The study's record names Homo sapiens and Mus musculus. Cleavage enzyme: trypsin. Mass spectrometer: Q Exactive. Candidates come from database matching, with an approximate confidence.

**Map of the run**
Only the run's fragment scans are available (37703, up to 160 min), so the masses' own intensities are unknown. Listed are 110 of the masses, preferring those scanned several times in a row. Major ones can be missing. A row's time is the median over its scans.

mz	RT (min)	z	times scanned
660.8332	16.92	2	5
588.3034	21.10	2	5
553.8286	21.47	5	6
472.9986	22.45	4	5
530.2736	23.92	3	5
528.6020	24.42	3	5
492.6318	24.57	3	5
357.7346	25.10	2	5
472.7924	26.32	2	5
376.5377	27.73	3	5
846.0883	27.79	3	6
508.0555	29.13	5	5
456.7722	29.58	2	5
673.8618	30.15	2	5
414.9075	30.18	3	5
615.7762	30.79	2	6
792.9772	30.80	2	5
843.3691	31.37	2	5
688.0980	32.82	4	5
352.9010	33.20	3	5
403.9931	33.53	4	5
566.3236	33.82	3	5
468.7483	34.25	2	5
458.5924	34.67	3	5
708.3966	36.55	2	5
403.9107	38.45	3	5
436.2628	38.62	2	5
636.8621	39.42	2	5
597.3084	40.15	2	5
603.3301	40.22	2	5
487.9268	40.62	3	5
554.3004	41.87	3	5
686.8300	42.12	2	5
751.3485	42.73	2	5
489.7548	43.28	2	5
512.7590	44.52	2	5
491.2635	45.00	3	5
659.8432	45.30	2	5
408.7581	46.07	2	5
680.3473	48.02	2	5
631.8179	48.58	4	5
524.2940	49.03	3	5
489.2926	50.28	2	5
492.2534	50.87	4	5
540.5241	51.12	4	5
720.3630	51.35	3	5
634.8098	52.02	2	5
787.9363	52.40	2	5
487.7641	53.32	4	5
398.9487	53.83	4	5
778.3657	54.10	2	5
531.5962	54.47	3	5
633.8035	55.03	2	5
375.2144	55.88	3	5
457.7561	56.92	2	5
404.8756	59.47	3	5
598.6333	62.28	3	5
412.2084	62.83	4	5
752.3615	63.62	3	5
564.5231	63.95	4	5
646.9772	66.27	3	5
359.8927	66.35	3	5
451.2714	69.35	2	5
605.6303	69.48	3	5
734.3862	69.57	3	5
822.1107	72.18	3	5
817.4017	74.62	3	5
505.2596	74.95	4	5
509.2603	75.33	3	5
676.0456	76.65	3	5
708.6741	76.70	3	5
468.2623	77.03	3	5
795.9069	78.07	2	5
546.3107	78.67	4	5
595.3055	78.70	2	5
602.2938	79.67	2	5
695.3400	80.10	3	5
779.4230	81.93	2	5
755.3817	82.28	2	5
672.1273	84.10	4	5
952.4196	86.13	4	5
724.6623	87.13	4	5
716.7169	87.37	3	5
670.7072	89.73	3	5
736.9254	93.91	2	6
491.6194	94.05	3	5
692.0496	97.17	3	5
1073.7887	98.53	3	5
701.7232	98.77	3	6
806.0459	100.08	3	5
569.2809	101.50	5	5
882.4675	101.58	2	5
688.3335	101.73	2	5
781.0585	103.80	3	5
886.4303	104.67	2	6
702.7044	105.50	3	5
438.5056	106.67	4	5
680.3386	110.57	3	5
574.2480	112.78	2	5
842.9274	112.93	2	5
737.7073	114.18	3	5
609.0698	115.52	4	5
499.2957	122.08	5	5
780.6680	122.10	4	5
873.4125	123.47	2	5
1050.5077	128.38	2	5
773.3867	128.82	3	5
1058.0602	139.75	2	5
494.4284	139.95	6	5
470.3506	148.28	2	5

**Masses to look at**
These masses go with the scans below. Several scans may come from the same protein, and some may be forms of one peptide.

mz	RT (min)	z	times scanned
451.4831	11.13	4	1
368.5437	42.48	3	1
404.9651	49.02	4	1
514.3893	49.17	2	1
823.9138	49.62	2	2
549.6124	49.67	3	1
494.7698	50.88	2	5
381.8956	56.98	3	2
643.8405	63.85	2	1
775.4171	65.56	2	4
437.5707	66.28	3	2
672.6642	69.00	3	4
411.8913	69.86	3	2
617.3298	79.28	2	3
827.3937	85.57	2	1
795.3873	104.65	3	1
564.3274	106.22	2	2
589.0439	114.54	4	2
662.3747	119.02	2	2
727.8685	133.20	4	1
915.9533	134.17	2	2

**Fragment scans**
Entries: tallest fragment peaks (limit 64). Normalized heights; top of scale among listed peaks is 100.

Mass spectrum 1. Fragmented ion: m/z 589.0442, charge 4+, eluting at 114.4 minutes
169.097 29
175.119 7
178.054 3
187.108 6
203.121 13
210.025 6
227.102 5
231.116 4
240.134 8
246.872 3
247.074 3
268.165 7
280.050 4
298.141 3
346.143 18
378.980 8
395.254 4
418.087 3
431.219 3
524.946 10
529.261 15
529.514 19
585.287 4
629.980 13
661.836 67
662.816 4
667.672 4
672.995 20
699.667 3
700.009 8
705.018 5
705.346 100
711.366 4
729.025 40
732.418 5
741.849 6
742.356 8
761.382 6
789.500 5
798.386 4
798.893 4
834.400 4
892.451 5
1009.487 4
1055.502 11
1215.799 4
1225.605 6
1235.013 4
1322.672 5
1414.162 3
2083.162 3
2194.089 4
Peptide call: APAPEAEDEEVARRLWAESAR
Probability: 90%
Not ruled out: -
From: Retinol dehydrogenase 13 (RDH13, Q8NBN7)
Fragment matches: 705.346 is y18+++; 729.025 is y19+++; 169.097 is b2; 672.995 is y17+++; 529.514 is y18++++ 13C; 529.261 is y18++++; 629.980 is y16+++; 524.946 is y13+++; 240.134 is b3; 175.119 is y1; 227.102 is internal PE; 298.141 is internal APE

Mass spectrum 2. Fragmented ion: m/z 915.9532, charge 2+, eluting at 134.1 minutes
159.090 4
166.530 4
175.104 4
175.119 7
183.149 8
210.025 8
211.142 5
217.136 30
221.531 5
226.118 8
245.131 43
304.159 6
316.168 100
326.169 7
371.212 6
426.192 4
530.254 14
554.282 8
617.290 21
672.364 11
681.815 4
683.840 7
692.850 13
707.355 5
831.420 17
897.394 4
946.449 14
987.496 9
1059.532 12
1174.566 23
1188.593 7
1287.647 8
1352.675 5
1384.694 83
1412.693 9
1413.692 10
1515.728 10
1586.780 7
Peptide call: MLAMPIDLDTLSPEER
Probability: 99%
Not ruled out: -
From: Large ribosomal subunit protein mL55 (MRPL55, Q7Z7F7)
Fragment matches: 316.168 is b3; 1384.694 is y12; 245.131 is b2; 217.136 is a2; 1174.566 is y10; 617.290 is y5; 831.420 is y7; 946.449 is y8; 530.254 is y4; 692.850 is y12++; 1059.532 is y9; 1515.728 is y13; 554.282 is internal PIDLD; 183.149 is internal PI-CO; 1287.647 is y11; 175.119 is y1; 1586.780 is y14; 326.169 is internal PID; 683.840 is y12-H2O++; 304.159 is y2; 211.142 is internal PI

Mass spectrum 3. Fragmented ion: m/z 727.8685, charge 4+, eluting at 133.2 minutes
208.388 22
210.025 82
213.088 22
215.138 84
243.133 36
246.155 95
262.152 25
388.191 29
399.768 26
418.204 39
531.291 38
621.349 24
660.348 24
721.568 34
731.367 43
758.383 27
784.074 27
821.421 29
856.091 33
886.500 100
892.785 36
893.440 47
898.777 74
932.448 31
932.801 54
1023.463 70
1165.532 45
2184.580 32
Peptide call: ITESEEVVSREVSGIKAAYEAELGDAR
Probability: 90%
Not ruled out: -
From: Prelamin-A/C (LMNA, P02545)
Fragment matches: 246.155 is y2; 215.138 is b2; 898.777 is y25+++; 1023.463 is y9; 1165.532 is y11; 731.367 is y7; 418.204 is y4; 531.291 is y5; 243.133 is internal EL; 932.448 is y26+++

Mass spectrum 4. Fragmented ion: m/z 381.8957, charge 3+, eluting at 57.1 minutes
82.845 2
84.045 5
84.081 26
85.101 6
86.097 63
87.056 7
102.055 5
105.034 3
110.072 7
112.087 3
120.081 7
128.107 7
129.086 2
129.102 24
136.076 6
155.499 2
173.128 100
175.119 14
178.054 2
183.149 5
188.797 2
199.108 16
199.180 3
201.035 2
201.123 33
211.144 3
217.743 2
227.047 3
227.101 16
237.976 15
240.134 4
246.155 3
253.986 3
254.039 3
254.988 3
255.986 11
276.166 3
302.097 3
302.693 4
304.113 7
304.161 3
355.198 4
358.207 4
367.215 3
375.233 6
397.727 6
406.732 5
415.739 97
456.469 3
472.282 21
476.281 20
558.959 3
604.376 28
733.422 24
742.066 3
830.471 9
Peptide call: SLLPEKTVTR
Probability: 99%
Not ruled out: -
From: Small ribosomal subunit protein uS9m (MRPS9, P82933)
Fragment matches: 173.128 is a2; 415.739 is y7++; 86.097 is imm(L/I); 201.123 is b2; 604.376 is y5; 84.081 is imm(K-NH3); 733.422 is y6; 472.282 is y8++; 476.281 is y4; 199.108 is internal PE-CO; 227.101 is internal PE; 175.119 is y1; 830.471 is y7; 375.233 is y3; 102.055 is imm(E); 183.149 is internal LP-CO; 406.732 is y7-H2O++; 84.045 is imm(E-H2O); 302.693 is y5++; 355.198 is internal PEK; 358.207 is y3-NH3; 211.144 is internal LP; 276.166 is y2; 367.215 is y6++; 112.087 is imm(R-NH3)

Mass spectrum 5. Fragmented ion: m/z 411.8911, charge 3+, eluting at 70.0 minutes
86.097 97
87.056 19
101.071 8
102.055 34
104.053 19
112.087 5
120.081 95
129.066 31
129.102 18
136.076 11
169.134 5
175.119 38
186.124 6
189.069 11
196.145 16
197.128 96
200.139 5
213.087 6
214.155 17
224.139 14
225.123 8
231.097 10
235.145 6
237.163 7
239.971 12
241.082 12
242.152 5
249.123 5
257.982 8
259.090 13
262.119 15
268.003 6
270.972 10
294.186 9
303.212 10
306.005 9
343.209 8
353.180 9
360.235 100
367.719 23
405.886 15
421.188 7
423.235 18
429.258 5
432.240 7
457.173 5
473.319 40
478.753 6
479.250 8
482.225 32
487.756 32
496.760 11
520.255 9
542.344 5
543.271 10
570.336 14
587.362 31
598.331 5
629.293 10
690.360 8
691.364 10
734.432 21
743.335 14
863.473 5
Peptide call: QIEEFNIGKR
Probability: 99%
Not ruled out: -
From: Small ribosomal subunit protein uS9m (MRPS9, P82933)
Fragment matches: 360.235 is y3; 86.097 is imm(L/I); 120.081 is imm(F); 473.319 is y4; 175.119 is y1; 102.055 is imm(E); 482.225 is b4-H2O; 487.756 is y8-H2O++; 587.362 is y5; 367.719 is y6++; 734.432 is y6; 87.056 is imm(N); 423.235 is y7-H2O++; 214.155 is a2; 262.119 is internal FN; 405.886 is parent-H2O+++; 743.335 is b6-H2O; 570.336 is y5-NH3; 224.139 is b2-H2O; 259.090 is internal EE; 241.082 is internal EE-H2O; 496.760 is y8++; 303.212 is y2; 629.293 is b5-H2O; 231.097 is internal EE-CO; 353.180 is b3-H2O; 294.186 is y5++; 225.123 is b2-NH3; 101.071 is a1; 343.209 is y3-NH3; 237.163 is y4++; 432.240 is y7++; 186.124 is internal GK; 242.152 is b2; 112.087 is imm(R-NH3); 863.473 is y7

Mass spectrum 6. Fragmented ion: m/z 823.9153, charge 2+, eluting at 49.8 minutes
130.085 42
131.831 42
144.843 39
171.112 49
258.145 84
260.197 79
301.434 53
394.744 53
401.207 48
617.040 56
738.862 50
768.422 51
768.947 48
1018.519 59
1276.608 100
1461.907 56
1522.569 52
Peptide call: VASLEESEGNKQDLK
Probability: 90%
Not ruled out: -
From: Cytoskeleton-associated protein 4 (CKAP4, Q07065)
Fragment matches: 1276.608 is y11; 258.145 is b3; 260.197 is y2; 1018.519 is y9; 738.862 is y13++; 171.112 is b2; 130.085 is y1-NH3

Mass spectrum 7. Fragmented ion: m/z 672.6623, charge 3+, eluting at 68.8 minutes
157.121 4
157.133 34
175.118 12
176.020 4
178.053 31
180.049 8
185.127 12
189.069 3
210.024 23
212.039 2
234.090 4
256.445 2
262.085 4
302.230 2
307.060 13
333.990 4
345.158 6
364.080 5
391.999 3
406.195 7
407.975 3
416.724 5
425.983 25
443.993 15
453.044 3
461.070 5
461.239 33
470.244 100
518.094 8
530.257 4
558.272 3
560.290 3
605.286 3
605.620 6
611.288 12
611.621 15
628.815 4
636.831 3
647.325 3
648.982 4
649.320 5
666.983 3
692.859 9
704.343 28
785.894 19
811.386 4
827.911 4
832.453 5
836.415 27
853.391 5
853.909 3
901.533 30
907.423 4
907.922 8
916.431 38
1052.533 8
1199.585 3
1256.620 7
Peptide call: ALC(+57.02)TGEKGFGYKGSTFHR
Probability: 99%
Not ruled out: -
From: Peptidyl-prolyl cis-trans isomerase F, mitochondrial (PPIF, P30405)
Fragment matches: 916.431 is y16++; 157.133 is a2; 704.343 is y6; 836.415 is y15++; 785.894 is y14++; 611.621 is y16+++ 13C; 611.288 is y16+++; 175.118 is y1; 185.127 is b2; 692.859 is y12++; 907.922 is y16-NH3++; 1052.533 is y9; 1256.620 is y11; 345.158 is b3; 416.724 is y7++; 832.453 is y7; 649.320 is y17+++ 13C; 907.423 is y16-H2O++; 628.815 is y11++; 827.911 is y15-NH3++; 648.982 is y17+++; 647.325 is y5; 560.290 is y4; 1199.585 is y10; 666.983 is parent-NH3+++

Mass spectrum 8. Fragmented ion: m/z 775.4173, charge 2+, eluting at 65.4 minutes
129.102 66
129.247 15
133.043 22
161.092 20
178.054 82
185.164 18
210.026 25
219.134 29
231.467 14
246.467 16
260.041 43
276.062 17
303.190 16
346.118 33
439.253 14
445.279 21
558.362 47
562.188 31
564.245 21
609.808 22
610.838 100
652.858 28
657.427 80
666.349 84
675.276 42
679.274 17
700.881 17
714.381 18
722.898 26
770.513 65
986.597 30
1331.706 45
Peptide call: TSKKIVITDC(+57.02)GQLS
Probability: 99%
Not ruled out: -
From: Peptidyl-prolyl cis-trans isomerase F, mitochondrial (PPIF, P30405)
Fragment matches: 666.349 is b12++; 657.427 is b6; 770.513 is b7; 558.362 is b5; 1331.706 is b12; 346.118 is internal C(+57.02)GQ; 986.597 is b9; 219.134 is y2; 722.898 is b13++; 133.043 is imm(C(cam)); 564.245 is y5; 445.279 is b4; 161.092 is a2; 714.381 is b13-NH3++; 679.274 is y6

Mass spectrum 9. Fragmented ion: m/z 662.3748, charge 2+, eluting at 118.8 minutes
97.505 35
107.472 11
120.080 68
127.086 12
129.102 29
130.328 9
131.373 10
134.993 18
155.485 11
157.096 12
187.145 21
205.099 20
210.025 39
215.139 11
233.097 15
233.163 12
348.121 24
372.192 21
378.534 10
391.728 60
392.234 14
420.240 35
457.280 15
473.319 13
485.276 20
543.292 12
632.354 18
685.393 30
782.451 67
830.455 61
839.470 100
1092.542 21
Peptide call: (-17.03)-QIFIGPPDIKGR
Probability: 90%
Not ruled out: -
From: Mitochondrial inner membrane m-AAA protease component AFG3L2 (AFG3L2, Q9Y4W6)
Fragment matches: 839.470 is y8; 120.080 is imm(F); 782.451 is y7; 391.728 is y7++; 420.240 is y8++; 685.393 is y6; 372.192 is b3; 485.276 is b4; 457.280 is a4; 473.319 is y4
Probable co-eluting peptide: TMDFPTPAAAFR, 2+, precursor 662.82. Ions: 233.097 is b2; 348.121 is b3; 632.354 is y6; 830.455 is y8; 1092.542 is y10

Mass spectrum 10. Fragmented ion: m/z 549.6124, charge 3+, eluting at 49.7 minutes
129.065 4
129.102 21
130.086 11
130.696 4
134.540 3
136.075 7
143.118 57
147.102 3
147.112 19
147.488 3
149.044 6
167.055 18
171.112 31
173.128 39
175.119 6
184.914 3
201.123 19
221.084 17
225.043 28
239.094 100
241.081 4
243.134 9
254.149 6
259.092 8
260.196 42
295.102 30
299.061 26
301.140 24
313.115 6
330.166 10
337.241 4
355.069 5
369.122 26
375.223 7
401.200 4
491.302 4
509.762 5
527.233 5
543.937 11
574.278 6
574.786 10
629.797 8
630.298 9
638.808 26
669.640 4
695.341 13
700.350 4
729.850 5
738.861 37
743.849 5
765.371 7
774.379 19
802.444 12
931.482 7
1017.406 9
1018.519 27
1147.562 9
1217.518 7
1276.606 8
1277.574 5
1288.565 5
The same neutral mass as scan 6, at another charge and at about the same time. Shared peaks include that scan's b2, y2, y9, y11 and y13++.
Peptide call: VASLEESEGNKQDLK
Probability: 99%
Not ruled out: -
From: Cytoskeleton-associated protein 4 (CKAP4, Q07065)
Fragment matches: 143.118 is a2; 260.196 is y2; 173.128 is internal SL-CO; 738.861 is y13++; 171.112 is b2; 1018.519 is y9; 638.808 is y11++; 129.102 is y1-H2O; 201.123 is internal SL; 774.379 is y14++; 147.112 is y1; 695.341 is y12++; 802.444 is y7; 130.086 is y1-NH3; 543.937 is parent-NH3+++; 330.166 is internal SLE; 1147.562 is y10; 630.298 is y11-NH3++; 243.134 is internal LE; 1276.606 is y11; 629.797 is y11-H2O++; 259.092 is internal EE; 765.371 is y14-H2O++; 931.482 is y8; 375.223 is y3; 574.278 is y10++; 729.850 is y13-H2O++; 509.762 is y9++; 401.200 is internal ASLE; 241.081 is internal EE-H2O

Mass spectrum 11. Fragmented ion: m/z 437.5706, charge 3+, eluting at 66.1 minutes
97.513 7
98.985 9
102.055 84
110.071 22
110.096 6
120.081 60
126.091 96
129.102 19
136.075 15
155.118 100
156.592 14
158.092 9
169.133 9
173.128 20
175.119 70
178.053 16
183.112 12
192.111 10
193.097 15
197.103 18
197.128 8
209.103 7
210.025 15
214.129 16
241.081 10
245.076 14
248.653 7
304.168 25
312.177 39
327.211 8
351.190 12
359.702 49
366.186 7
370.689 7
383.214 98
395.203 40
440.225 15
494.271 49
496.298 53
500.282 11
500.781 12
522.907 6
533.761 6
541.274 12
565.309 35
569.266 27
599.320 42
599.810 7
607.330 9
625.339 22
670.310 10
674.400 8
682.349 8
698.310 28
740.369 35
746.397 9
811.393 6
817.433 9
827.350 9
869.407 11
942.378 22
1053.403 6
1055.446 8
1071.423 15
Peptide call: LTRNNFAVGYR
Probability: 99%
Not ruled out: -
From: Non-selective voltage-gated ion channel VDAC2 (VDAC2, P45880)
Fragment matches: 175.119 is y1; 120.081 is imm(F); 494.271 is y4; 599.320 is b5; 395.203 is y3; 565.309 is y5; 136.075 is imm(Y); 158.092 is y1-NH3; 817.433 is b7; 746.397 is b6; 197.128 is b2-H2O

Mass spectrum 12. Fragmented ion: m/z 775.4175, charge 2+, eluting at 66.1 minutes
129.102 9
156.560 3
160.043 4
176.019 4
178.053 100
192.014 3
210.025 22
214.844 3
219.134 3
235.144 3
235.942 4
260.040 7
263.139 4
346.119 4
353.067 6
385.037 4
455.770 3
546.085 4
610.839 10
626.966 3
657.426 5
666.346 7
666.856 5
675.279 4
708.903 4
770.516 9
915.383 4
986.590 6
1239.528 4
The same precursor as scan 8. The peaks in common include that scan's b6, b7, b9, b12++ and y2.
Peptide call: TSKKIVITDC(+57.02)GQLS
Probability: 90%
Not ruled out: -
From: Peptidyl-prolyl cis-trans isomerase F, mitochondrial (PPIF, P30405)
Fragment matches: 770.516 is b7; 666.346 is b12++; 986.590 is b9; 657.426 is b6; 219.134 is y2

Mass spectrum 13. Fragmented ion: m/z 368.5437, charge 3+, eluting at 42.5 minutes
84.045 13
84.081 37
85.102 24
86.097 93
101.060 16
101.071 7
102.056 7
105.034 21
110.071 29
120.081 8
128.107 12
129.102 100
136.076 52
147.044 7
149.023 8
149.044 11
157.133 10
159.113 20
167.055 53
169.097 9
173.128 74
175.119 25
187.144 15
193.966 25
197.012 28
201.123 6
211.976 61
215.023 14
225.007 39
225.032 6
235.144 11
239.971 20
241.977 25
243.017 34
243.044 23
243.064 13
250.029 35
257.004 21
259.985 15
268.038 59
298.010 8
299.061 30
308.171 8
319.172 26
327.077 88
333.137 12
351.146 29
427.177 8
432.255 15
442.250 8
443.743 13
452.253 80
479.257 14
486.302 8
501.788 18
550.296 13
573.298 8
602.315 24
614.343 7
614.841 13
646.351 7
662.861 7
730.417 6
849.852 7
Peptide call: TVTRDVIGSR
Probability: 99%
Not ruled out: -
From: Small ribosomal subunit protein uS9m (MRPS9, P82933)
Fragment matches: 86.097 is imm(L/I); 452.253 is y8++; 173.128 is a2; 319.172 is y3; 175.119 is y1; 501.788 is y9++; 432.255 is y4; 443.743 is y8-NH3++; 573.298 is b5; 646.351 is y6; 201.123 is b2

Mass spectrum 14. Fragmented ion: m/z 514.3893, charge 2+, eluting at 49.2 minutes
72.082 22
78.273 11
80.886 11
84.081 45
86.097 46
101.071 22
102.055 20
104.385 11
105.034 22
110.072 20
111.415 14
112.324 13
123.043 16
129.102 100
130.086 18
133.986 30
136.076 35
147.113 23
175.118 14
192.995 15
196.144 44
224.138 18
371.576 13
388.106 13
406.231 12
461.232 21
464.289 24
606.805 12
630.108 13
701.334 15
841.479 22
Peptide call: none found

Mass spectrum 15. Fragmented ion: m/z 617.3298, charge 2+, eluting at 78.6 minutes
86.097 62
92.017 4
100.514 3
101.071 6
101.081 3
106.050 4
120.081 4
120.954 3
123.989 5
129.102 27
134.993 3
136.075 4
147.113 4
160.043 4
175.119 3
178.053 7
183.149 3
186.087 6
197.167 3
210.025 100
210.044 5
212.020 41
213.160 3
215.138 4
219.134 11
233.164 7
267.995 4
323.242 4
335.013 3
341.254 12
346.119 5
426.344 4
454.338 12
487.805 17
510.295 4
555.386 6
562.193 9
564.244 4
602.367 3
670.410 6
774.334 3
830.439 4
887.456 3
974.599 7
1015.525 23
Compared with scan 8, this peptide measures about 316.17 Da lighter. The peaks in common include that scan's y2 and y5. Shifted by that mass: that scan's b6 to 341.254 (b3 here), b7 to 454.338 (b4 here), b9 to 670.410 (b6 here), b12 to 1015.525 (b9 here).
Peptide call: KIVITDC(+57.02)GQLS
Probability: 99%
Not ruled out: -
From: Peptidyl-prolyl cis-trans isomerase F, mitochondrial (PPIF, P30405)
Fragment matches: 86.097 is imm(L/I); 1015.525 is b9; 341.254 is b3; 454.338 is b4; 219.134 is y2; 670.410 is b6; 101.071 is imm(Q); 555.386 is b5; 346.119 is internal C(+57.02)GQ; 564.244 is y5; 830.439 is b7; 426.344 is a4; 323.242 is b3-H2O; 106.050 is y1; 887.456 is b8

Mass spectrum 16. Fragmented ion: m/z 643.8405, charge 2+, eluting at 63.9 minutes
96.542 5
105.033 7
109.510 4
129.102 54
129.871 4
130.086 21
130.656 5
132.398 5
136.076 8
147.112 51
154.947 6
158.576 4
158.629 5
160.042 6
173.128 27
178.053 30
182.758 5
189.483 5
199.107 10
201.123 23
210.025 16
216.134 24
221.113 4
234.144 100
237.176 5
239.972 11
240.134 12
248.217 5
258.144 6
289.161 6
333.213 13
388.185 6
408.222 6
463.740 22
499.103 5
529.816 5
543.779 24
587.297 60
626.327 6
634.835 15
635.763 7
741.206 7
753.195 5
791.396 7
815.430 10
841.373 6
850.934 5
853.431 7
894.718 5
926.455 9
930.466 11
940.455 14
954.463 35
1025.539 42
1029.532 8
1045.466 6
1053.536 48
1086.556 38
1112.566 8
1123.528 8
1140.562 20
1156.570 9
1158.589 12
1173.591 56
Peptide call: ISGVDRYYVSK
Probability: 99%
Not ruled out: -
From: NADH dehydrogenase [ubiquinone] 1 alpha subcomplex subunit 1 (NDUFA1, O15239)
Fragment matches: 234.144 is y2; 587.297 is y10++; 1173.591 is y10; 129.102 is y1-H2O; 147.112 is y1; 1053.536 is b9; 1025.539 is a9; 1086.556 is y9; 954.463 is b8; 173.128 is a2; 216.134 is y2-H2O; 543.779 is y9++; 201.123 is b2; 130.086 is y1-NH3; 1140.562 is b10; 634.835 is parent-H2O++; 333.213 is y3; 240.134 is b3-H2O; 930.466 is y7; 815.430 is y6; 1156.570 is y10-NH3; 1112.566 is a10; 136.076 is imm(Y); 1123.528 is b10-NH3; 1029.532 is y8; 791.396 is b7; 408.222 is y6++; 258.144 is b3

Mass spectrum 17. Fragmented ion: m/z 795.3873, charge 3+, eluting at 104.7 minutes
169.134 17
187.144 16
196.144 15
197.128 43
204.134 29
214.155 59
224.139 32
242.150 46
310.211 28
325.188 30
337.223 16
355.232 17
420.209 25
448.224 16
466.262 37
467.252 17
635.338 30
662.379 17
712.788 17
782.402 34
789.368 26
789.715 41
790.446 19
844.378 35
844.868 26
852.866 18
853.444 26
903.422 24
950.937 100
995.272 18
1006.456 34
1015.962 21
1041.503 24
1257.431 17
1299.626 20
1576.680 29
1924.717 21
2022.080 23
Peptide call: QLIEPVQYDEQGMAFSKSEGK
Probability: 99%
Not ruled out: -
From: Small ribosomal subunit protein uS9m (MRPS9, P82933)
Fragment matches: 950.937 is y17++; 214.155 is a2; 242.150 is b2; 197.128 is internal PV; 789.715 is parent-NH3+++; 466.262 is b4-H2O; 844.378 is y15-NH3++; 1006.456 is y18-H2O++; 782.402 is y7; 224.139 is b2-H2O; 325.188 is internal PVQ; 635.338 is y6; 204.134 is y2; 1576.680 is y14; 853.444 is y8; 789.368 is parent-H2O+++; 420.209 is y4; 1041.503 is y10; 790.446 is b7-H2O; 852.866 is y15++; 355.232 is b3; 169.134 is internal PV-CO; 467.252 is b4-NH3; 662.379 is b6-H2O; 337.223 is b3-H2O

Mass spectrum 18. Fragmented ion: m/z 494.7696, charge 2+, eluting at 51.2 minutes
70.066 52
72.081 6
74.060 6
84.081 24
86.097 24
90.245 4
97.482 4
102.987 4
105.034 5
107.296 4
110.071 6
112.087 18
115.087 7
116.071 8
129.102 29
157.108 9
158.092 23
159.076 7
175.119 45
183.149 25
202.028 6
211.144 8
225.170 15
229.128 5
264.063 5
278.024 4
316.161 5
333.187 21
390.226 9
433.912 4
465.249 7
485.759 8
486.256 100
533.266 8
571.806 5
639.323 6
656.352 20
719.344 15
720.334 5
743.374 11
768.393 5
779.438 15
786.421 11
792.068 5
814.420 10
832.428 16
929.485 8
Peptide call: RLWAESAR
Probability: 99%
Not ruled out: -
From: Retinol dehydrogenase 13 (RDH13, Q8NBN7)
Fragment matches: 486.256 is parent-NH3++; 175.119 is y1; 86.097 is imm(L/I); 158.092 is y1-NH3; 333.187 is y3; 656.352 is b5; 112.087 is imm(R-NH3); 832.428 is y7; 719.344 is y6; 786.421 is a7; 743.374 is b6; 814.420 is b7; 157.108 is y1-H2O; 533.266 is y5; 485.759 is parent-H2O++; 159.076 is internal SA; 639.323 is b5-NH3; 229.128 is y2-NH3; 316.161 is y3-NH3

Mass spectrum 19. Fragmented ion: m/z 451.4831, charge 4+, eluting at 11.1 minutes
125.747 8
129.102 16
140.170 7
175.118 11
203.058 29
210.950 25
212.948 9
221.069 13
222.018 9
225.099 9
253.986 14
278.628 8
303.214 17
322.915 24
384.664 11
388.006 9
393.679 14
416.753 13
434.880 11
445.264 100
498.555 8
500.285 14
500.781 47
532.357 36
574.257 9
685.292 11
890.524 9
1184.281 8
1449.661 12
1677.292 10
Peptide call: ASSHSSQTQGGGSVTKKR
Probability: 90%
Not ruled out: -
From: Prelamin-A/C (LMNA, P02545)
Fragment matches: 445.264 is y9++; 500.781 is y10-NH3++; 532.357 is y4; 303.214 is y2; 500.285 is y10-H2O++; 416.753 is y8++; 384.664 is b8-H2O++; 685.292 is b7; 175.118 is y1; 225.099 is internal SH

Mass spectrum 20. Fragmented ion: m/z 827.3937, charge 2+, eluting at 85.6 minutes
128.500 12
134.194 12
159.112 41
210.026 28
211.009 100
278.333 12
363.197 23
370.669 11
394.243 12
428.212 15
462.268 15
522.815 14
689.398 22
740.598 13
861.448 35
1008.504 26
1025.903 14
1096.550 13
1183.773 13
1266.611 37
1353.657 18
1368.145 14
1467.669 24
Peptide call: SVGGSGGGSFGDNLVTRS
Probability: 90%
Not ruled out: -
From: Prelamin-A/C (LMNA, P02545)
Fragment matches: 159.112 is a2; 1266.611 is y13; 861.448 is y8; 1008.504 is y9; 1467.669 is y16; 363.197 is y3; 689.398 is y6; 1353.657 is y14; 462.268 is y4

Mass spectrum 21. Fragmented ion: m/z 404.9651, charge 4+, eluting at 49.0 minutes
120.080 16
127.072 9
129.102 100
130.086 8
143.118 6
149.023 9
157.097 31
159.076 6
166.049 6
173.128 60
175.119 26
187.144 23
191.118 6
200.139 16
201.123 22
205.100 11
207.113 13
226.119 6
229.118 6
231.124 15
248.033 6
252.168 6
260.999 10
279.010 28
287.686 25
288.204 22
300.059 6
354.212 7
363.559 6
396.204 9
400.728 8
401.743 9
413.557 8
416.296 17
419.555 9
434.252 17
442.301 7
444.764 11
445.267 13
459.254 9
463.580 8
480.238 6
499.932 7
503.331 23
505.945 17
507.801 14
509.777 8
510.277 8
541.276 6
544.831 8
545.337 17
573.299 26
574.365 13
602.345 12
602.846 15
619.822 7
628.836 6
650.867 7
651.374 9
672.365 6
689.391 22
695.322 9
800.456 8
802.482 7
Peptide call: TMKHTTDLDASKIR
Probability: 99%
Not ruled out: -
From: Creatine kinase U-type, mitochondrial (CKMT1A, P12532) (or a close relative)
Fragment matches: 175.119 is y1; 287.686 is y5++; 503.331 is y4; 288.204 is y2; 689.391 is y6; 416.296 is y3; 505.945 is y13+++; 200.139 is y3-NH3++; 574.365 is y5; 205.100 is a2; 459.254 is y8++; 401.743 is y7++; 419.555 is y11+++; 510.277 is y9++ 13C; 509.777 is y9++; 802.482 is y7; 619.822 is y11-H2O++; 252.168 is y4++; 480.238 is b4-H2O; 672.365 is y6-NH3; 628.836 is y11++

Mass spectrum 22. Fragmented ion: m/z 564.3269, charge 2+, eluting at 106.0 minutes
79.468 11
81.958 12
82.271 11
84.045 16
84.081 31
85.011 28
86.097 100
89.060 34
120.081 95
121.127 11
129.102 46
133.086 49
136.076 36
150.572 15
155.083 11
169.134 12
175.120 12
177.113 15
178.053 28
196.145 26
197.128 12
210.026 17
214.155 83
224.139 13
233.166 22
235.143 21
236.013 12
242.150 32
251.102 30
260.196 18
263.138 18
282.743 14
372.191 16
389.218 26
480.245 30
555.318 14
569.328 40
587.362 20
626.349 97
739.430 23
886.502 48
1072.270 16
Peptide call: QIFIGPPDIK
Probability: 99%
Not ruled out: -
From: Mitochondrial inner membrane m-AAA protease component AFG3L2 (AFG3L2, Q9Y4W6)
Fragment matches: 86.097 is imm(L/I); 626.349 is y6; 120.081 is imm(F); 214.155 is a2; 886.502 is y8; 129.102 is y1-H2O; 569.328 is y5; 242.150 is b2; 84.081 is imm(K-NH3); 389.218 is b3; 739.430 is y7; 260.196 is y2; 372.191 is b3-NH3; 84.045 is imm(Q-NH3); 555.318 is parent-H2O++; 224.139 is b2-H2O; 155.083 is internal GP

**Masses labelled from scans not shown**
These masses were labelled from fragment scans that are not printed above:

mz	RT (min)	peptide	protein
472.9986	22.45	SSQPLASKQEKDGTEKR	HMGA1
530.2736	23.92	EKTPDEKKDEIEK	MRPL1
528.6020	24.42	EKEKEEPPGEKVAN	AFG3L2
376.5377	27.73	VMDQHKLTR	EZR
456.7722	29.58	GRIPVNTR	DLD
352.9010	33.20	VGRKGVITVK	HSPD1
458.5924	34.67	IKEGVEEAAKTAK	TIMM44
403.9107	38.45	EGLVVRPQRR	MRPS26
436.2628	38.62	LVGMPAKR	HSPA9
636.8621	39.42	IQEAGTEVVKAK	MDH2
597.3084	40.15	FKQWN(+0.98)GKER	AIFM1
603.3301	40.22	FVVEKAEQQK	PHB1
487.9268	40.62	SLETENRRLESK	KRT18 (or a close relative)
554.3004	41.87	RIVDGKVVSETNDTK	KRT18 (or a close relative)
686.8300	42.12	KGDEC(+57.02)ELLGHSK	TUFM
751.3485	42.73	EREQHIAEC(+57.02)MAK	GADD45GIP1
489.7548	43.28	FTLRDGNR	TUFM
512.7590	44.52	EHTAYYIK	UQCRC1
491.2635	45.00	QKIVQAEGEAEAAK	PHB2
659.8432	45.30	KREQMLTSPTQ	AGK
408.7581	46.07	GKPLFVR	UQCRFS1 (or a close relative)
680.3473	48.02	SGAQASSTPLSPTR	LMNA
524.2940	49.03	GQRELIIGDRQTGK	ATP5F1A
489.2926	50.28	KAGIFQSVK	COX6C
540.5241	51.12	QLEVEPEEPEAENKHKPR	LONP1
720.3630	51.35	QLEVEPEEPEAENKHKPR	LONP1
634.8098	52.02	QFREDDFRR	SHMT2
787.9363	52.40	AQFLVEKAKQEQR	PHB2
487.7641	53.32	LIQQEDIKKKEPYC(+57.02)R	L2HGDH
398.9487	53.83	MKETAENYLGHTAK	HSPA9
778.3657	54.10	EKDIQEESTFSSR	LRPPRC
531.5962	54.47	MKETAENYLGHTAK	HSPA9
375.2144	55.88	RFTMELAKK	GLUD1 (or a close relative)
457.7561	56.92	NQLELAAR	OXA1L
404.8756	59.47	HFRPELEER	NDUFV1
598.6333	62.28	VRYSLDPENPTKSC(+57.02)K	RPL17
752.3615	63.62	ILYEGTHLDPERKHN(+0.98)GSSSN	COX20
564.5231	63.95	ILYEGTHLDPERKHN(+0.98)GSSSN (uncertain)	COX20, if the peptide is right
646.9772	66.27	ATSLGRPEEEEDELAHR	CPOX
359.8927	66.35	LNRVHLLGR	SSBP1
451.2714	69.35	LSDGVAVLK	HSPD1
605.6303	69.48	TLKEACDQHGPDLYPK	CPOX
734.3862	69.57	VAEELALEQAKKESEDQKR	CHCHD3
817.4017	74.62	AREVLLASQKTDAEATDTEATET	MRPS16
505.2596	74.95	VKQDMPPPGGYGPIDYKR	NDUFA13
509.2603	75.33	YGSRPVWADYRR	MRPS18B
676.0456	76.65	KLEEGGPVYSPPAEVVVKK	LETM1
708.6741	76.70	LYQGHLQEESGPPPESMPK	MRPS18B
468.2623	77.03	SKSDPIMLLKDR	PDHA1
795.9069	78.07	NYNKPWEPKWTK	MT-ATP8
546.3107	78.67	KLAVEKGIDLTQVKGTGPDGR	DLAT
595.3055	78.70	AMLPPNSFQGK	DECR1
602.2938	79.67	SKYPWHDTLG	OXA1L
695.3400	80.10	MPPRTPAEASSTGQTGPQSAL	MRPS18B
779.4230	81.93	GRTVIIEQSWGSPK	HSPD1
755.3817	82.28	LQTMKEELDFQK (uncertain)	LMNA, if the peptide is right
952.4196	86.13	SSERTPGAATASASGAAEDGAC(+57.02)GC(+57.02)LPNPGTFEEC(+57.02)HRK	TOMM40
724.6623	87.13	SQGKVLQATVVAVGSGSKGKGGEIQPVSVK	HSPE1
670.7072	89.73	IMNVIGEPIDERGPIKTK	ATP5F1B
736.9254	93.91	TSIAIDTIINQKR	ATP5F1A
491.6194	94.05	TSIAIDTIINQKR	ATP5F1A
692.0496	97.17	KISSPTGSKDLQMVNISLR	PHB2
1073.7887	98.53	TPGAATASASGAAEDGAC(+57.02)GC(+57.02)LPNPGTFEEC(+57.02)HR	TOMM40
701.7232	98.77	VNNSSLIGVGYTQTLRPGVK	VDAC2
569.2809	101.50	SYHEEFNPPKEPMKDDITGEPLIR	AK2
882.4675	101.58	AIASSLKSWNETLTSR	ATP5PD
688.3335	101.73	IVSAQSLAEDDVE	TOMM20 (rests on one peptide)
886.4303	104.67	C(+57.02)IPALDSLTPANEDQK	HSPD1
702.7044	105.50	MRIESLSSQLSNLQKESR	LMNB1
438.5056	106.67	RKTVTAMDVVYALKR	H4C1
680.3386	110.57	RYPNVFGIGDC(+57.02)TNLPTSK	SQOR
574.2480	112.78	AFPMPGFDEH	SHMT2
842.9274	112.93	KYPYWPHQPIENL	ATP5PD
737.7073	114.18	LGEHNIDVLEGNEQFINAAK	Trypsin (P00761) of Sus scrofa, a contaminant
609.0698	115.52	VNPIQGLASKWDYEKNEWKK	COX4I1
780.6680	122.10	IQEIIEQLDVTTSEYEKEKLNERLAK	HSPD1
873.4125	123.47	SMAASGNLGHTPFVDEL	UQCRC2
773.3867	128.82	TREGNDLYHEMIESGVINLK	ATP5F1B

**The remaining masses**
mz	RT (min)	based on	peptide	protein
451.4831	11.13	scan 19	ASSHSSQTQGGGSVTKKR	LMNA
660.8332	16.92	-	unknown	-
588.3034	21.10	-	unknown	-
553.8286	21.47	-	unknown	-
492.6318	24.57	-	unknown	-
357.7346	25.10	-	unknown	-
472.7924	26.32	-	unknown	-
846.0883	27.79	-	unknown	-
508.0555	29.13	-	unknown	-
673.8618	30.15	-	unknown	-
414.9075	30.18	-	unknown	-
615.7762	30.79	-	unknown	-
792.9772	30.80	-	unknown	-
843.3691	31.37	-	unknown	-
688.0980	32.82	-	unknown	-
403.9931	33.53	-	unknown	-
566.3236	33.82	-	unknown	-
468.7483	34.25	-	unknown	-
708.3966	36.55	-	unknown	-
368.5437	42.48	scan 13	TVTRDVIGSR	MRPS9
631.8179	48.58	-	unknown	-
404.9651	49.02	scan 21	TMKHTTDLDASKIR	CKMT1A (or a close relative)
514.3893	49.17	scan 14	unknown	-
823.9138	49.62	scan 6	VASLEESEGNKQDLK	CKAP4
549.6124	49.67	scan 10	VASLEESEGNKQDLK	CKAP4
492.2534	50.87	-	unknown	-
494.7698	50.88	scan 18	RLWAESAR	RDH13
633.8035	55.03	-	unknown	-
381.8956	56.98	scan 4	SLLPEKTVTR	MRPS9
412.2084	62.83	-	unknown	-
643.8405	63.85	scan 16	ISGVDRYYVSK	NDUFA1
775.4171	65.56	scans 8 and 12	TSKKIVITDC(+57.02)GQLS	PPIF
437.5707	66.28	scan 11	LTRNNFAVGYR	VDAC2
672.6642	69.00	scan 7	ALC(+57.02)TGEKGFGYKGSTFHR	PPIF
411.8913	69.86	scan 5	QIEEFNIGKR	MRPS9
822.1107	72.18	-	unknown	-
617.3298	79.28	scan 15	KIVITDC(+57.02)GQLS	PPIF
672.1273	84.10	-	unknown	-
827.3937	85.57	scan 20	SVGGSGGGSFGDNLVTRS	LMNA
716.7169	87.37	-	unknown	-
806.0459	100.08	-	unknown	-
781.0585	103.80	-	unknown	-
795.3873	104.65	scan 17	QLIEPVQYDEQGMAFSKSEGK	MRPS9
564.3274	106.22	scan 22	QIFIGPPDIK	AFG3L2
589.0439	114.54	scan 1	APAPEAEDEEVARRLWAESAR	RDH13
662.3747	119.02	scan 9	(-17.03)-QIFIGPPDIKGR	AFG3L2
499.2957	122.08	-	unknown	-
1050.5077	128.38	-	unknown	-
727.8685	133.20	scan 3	ITESEEVVSREVSGIKAAYEAELGDAR	LMNA
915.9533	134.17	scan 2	MLAMPIDLDTLSPEER	MRPL55
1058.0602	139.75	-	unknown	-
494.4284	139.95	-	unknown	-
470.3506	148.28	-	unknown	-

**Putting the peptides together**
- Scans 1 and 18: 2 peptides of Retinol dehydrogenase 13 (RDH13, Q8NBN7). These scans cover residues 295-315 of its 331 residues.
- Scans 3, 19 and 20: 3 peptides of Prelamin-A/C (LMNA, P02545). These scans cover residues 63-89, 402-419 and 628-645 of its 664 residues.
- Scans 4, 5, 13 and 17: 4 peptides of Small ribosomal subunit protein uS9m (MRPS9, P82933). These scans cover residues 77-86, 183-198 and 255-275 of its 396 residues.
- Scans 7, 8, 12 and 15: 3 peptides of Peptidyl-prolyl cis-trans isomerase F, mitochondrial (PPIF, P30405). These scans cover residues 80-97 and 194-207 of its 207 residues.
- Scans 9 and 22: 2 peptides of Mitochondrial inner membrane m-AAA protease component AFG3L2 (AFG3L2, Q9Y4W6). These scans cover residues 472-483 of its 797 residues.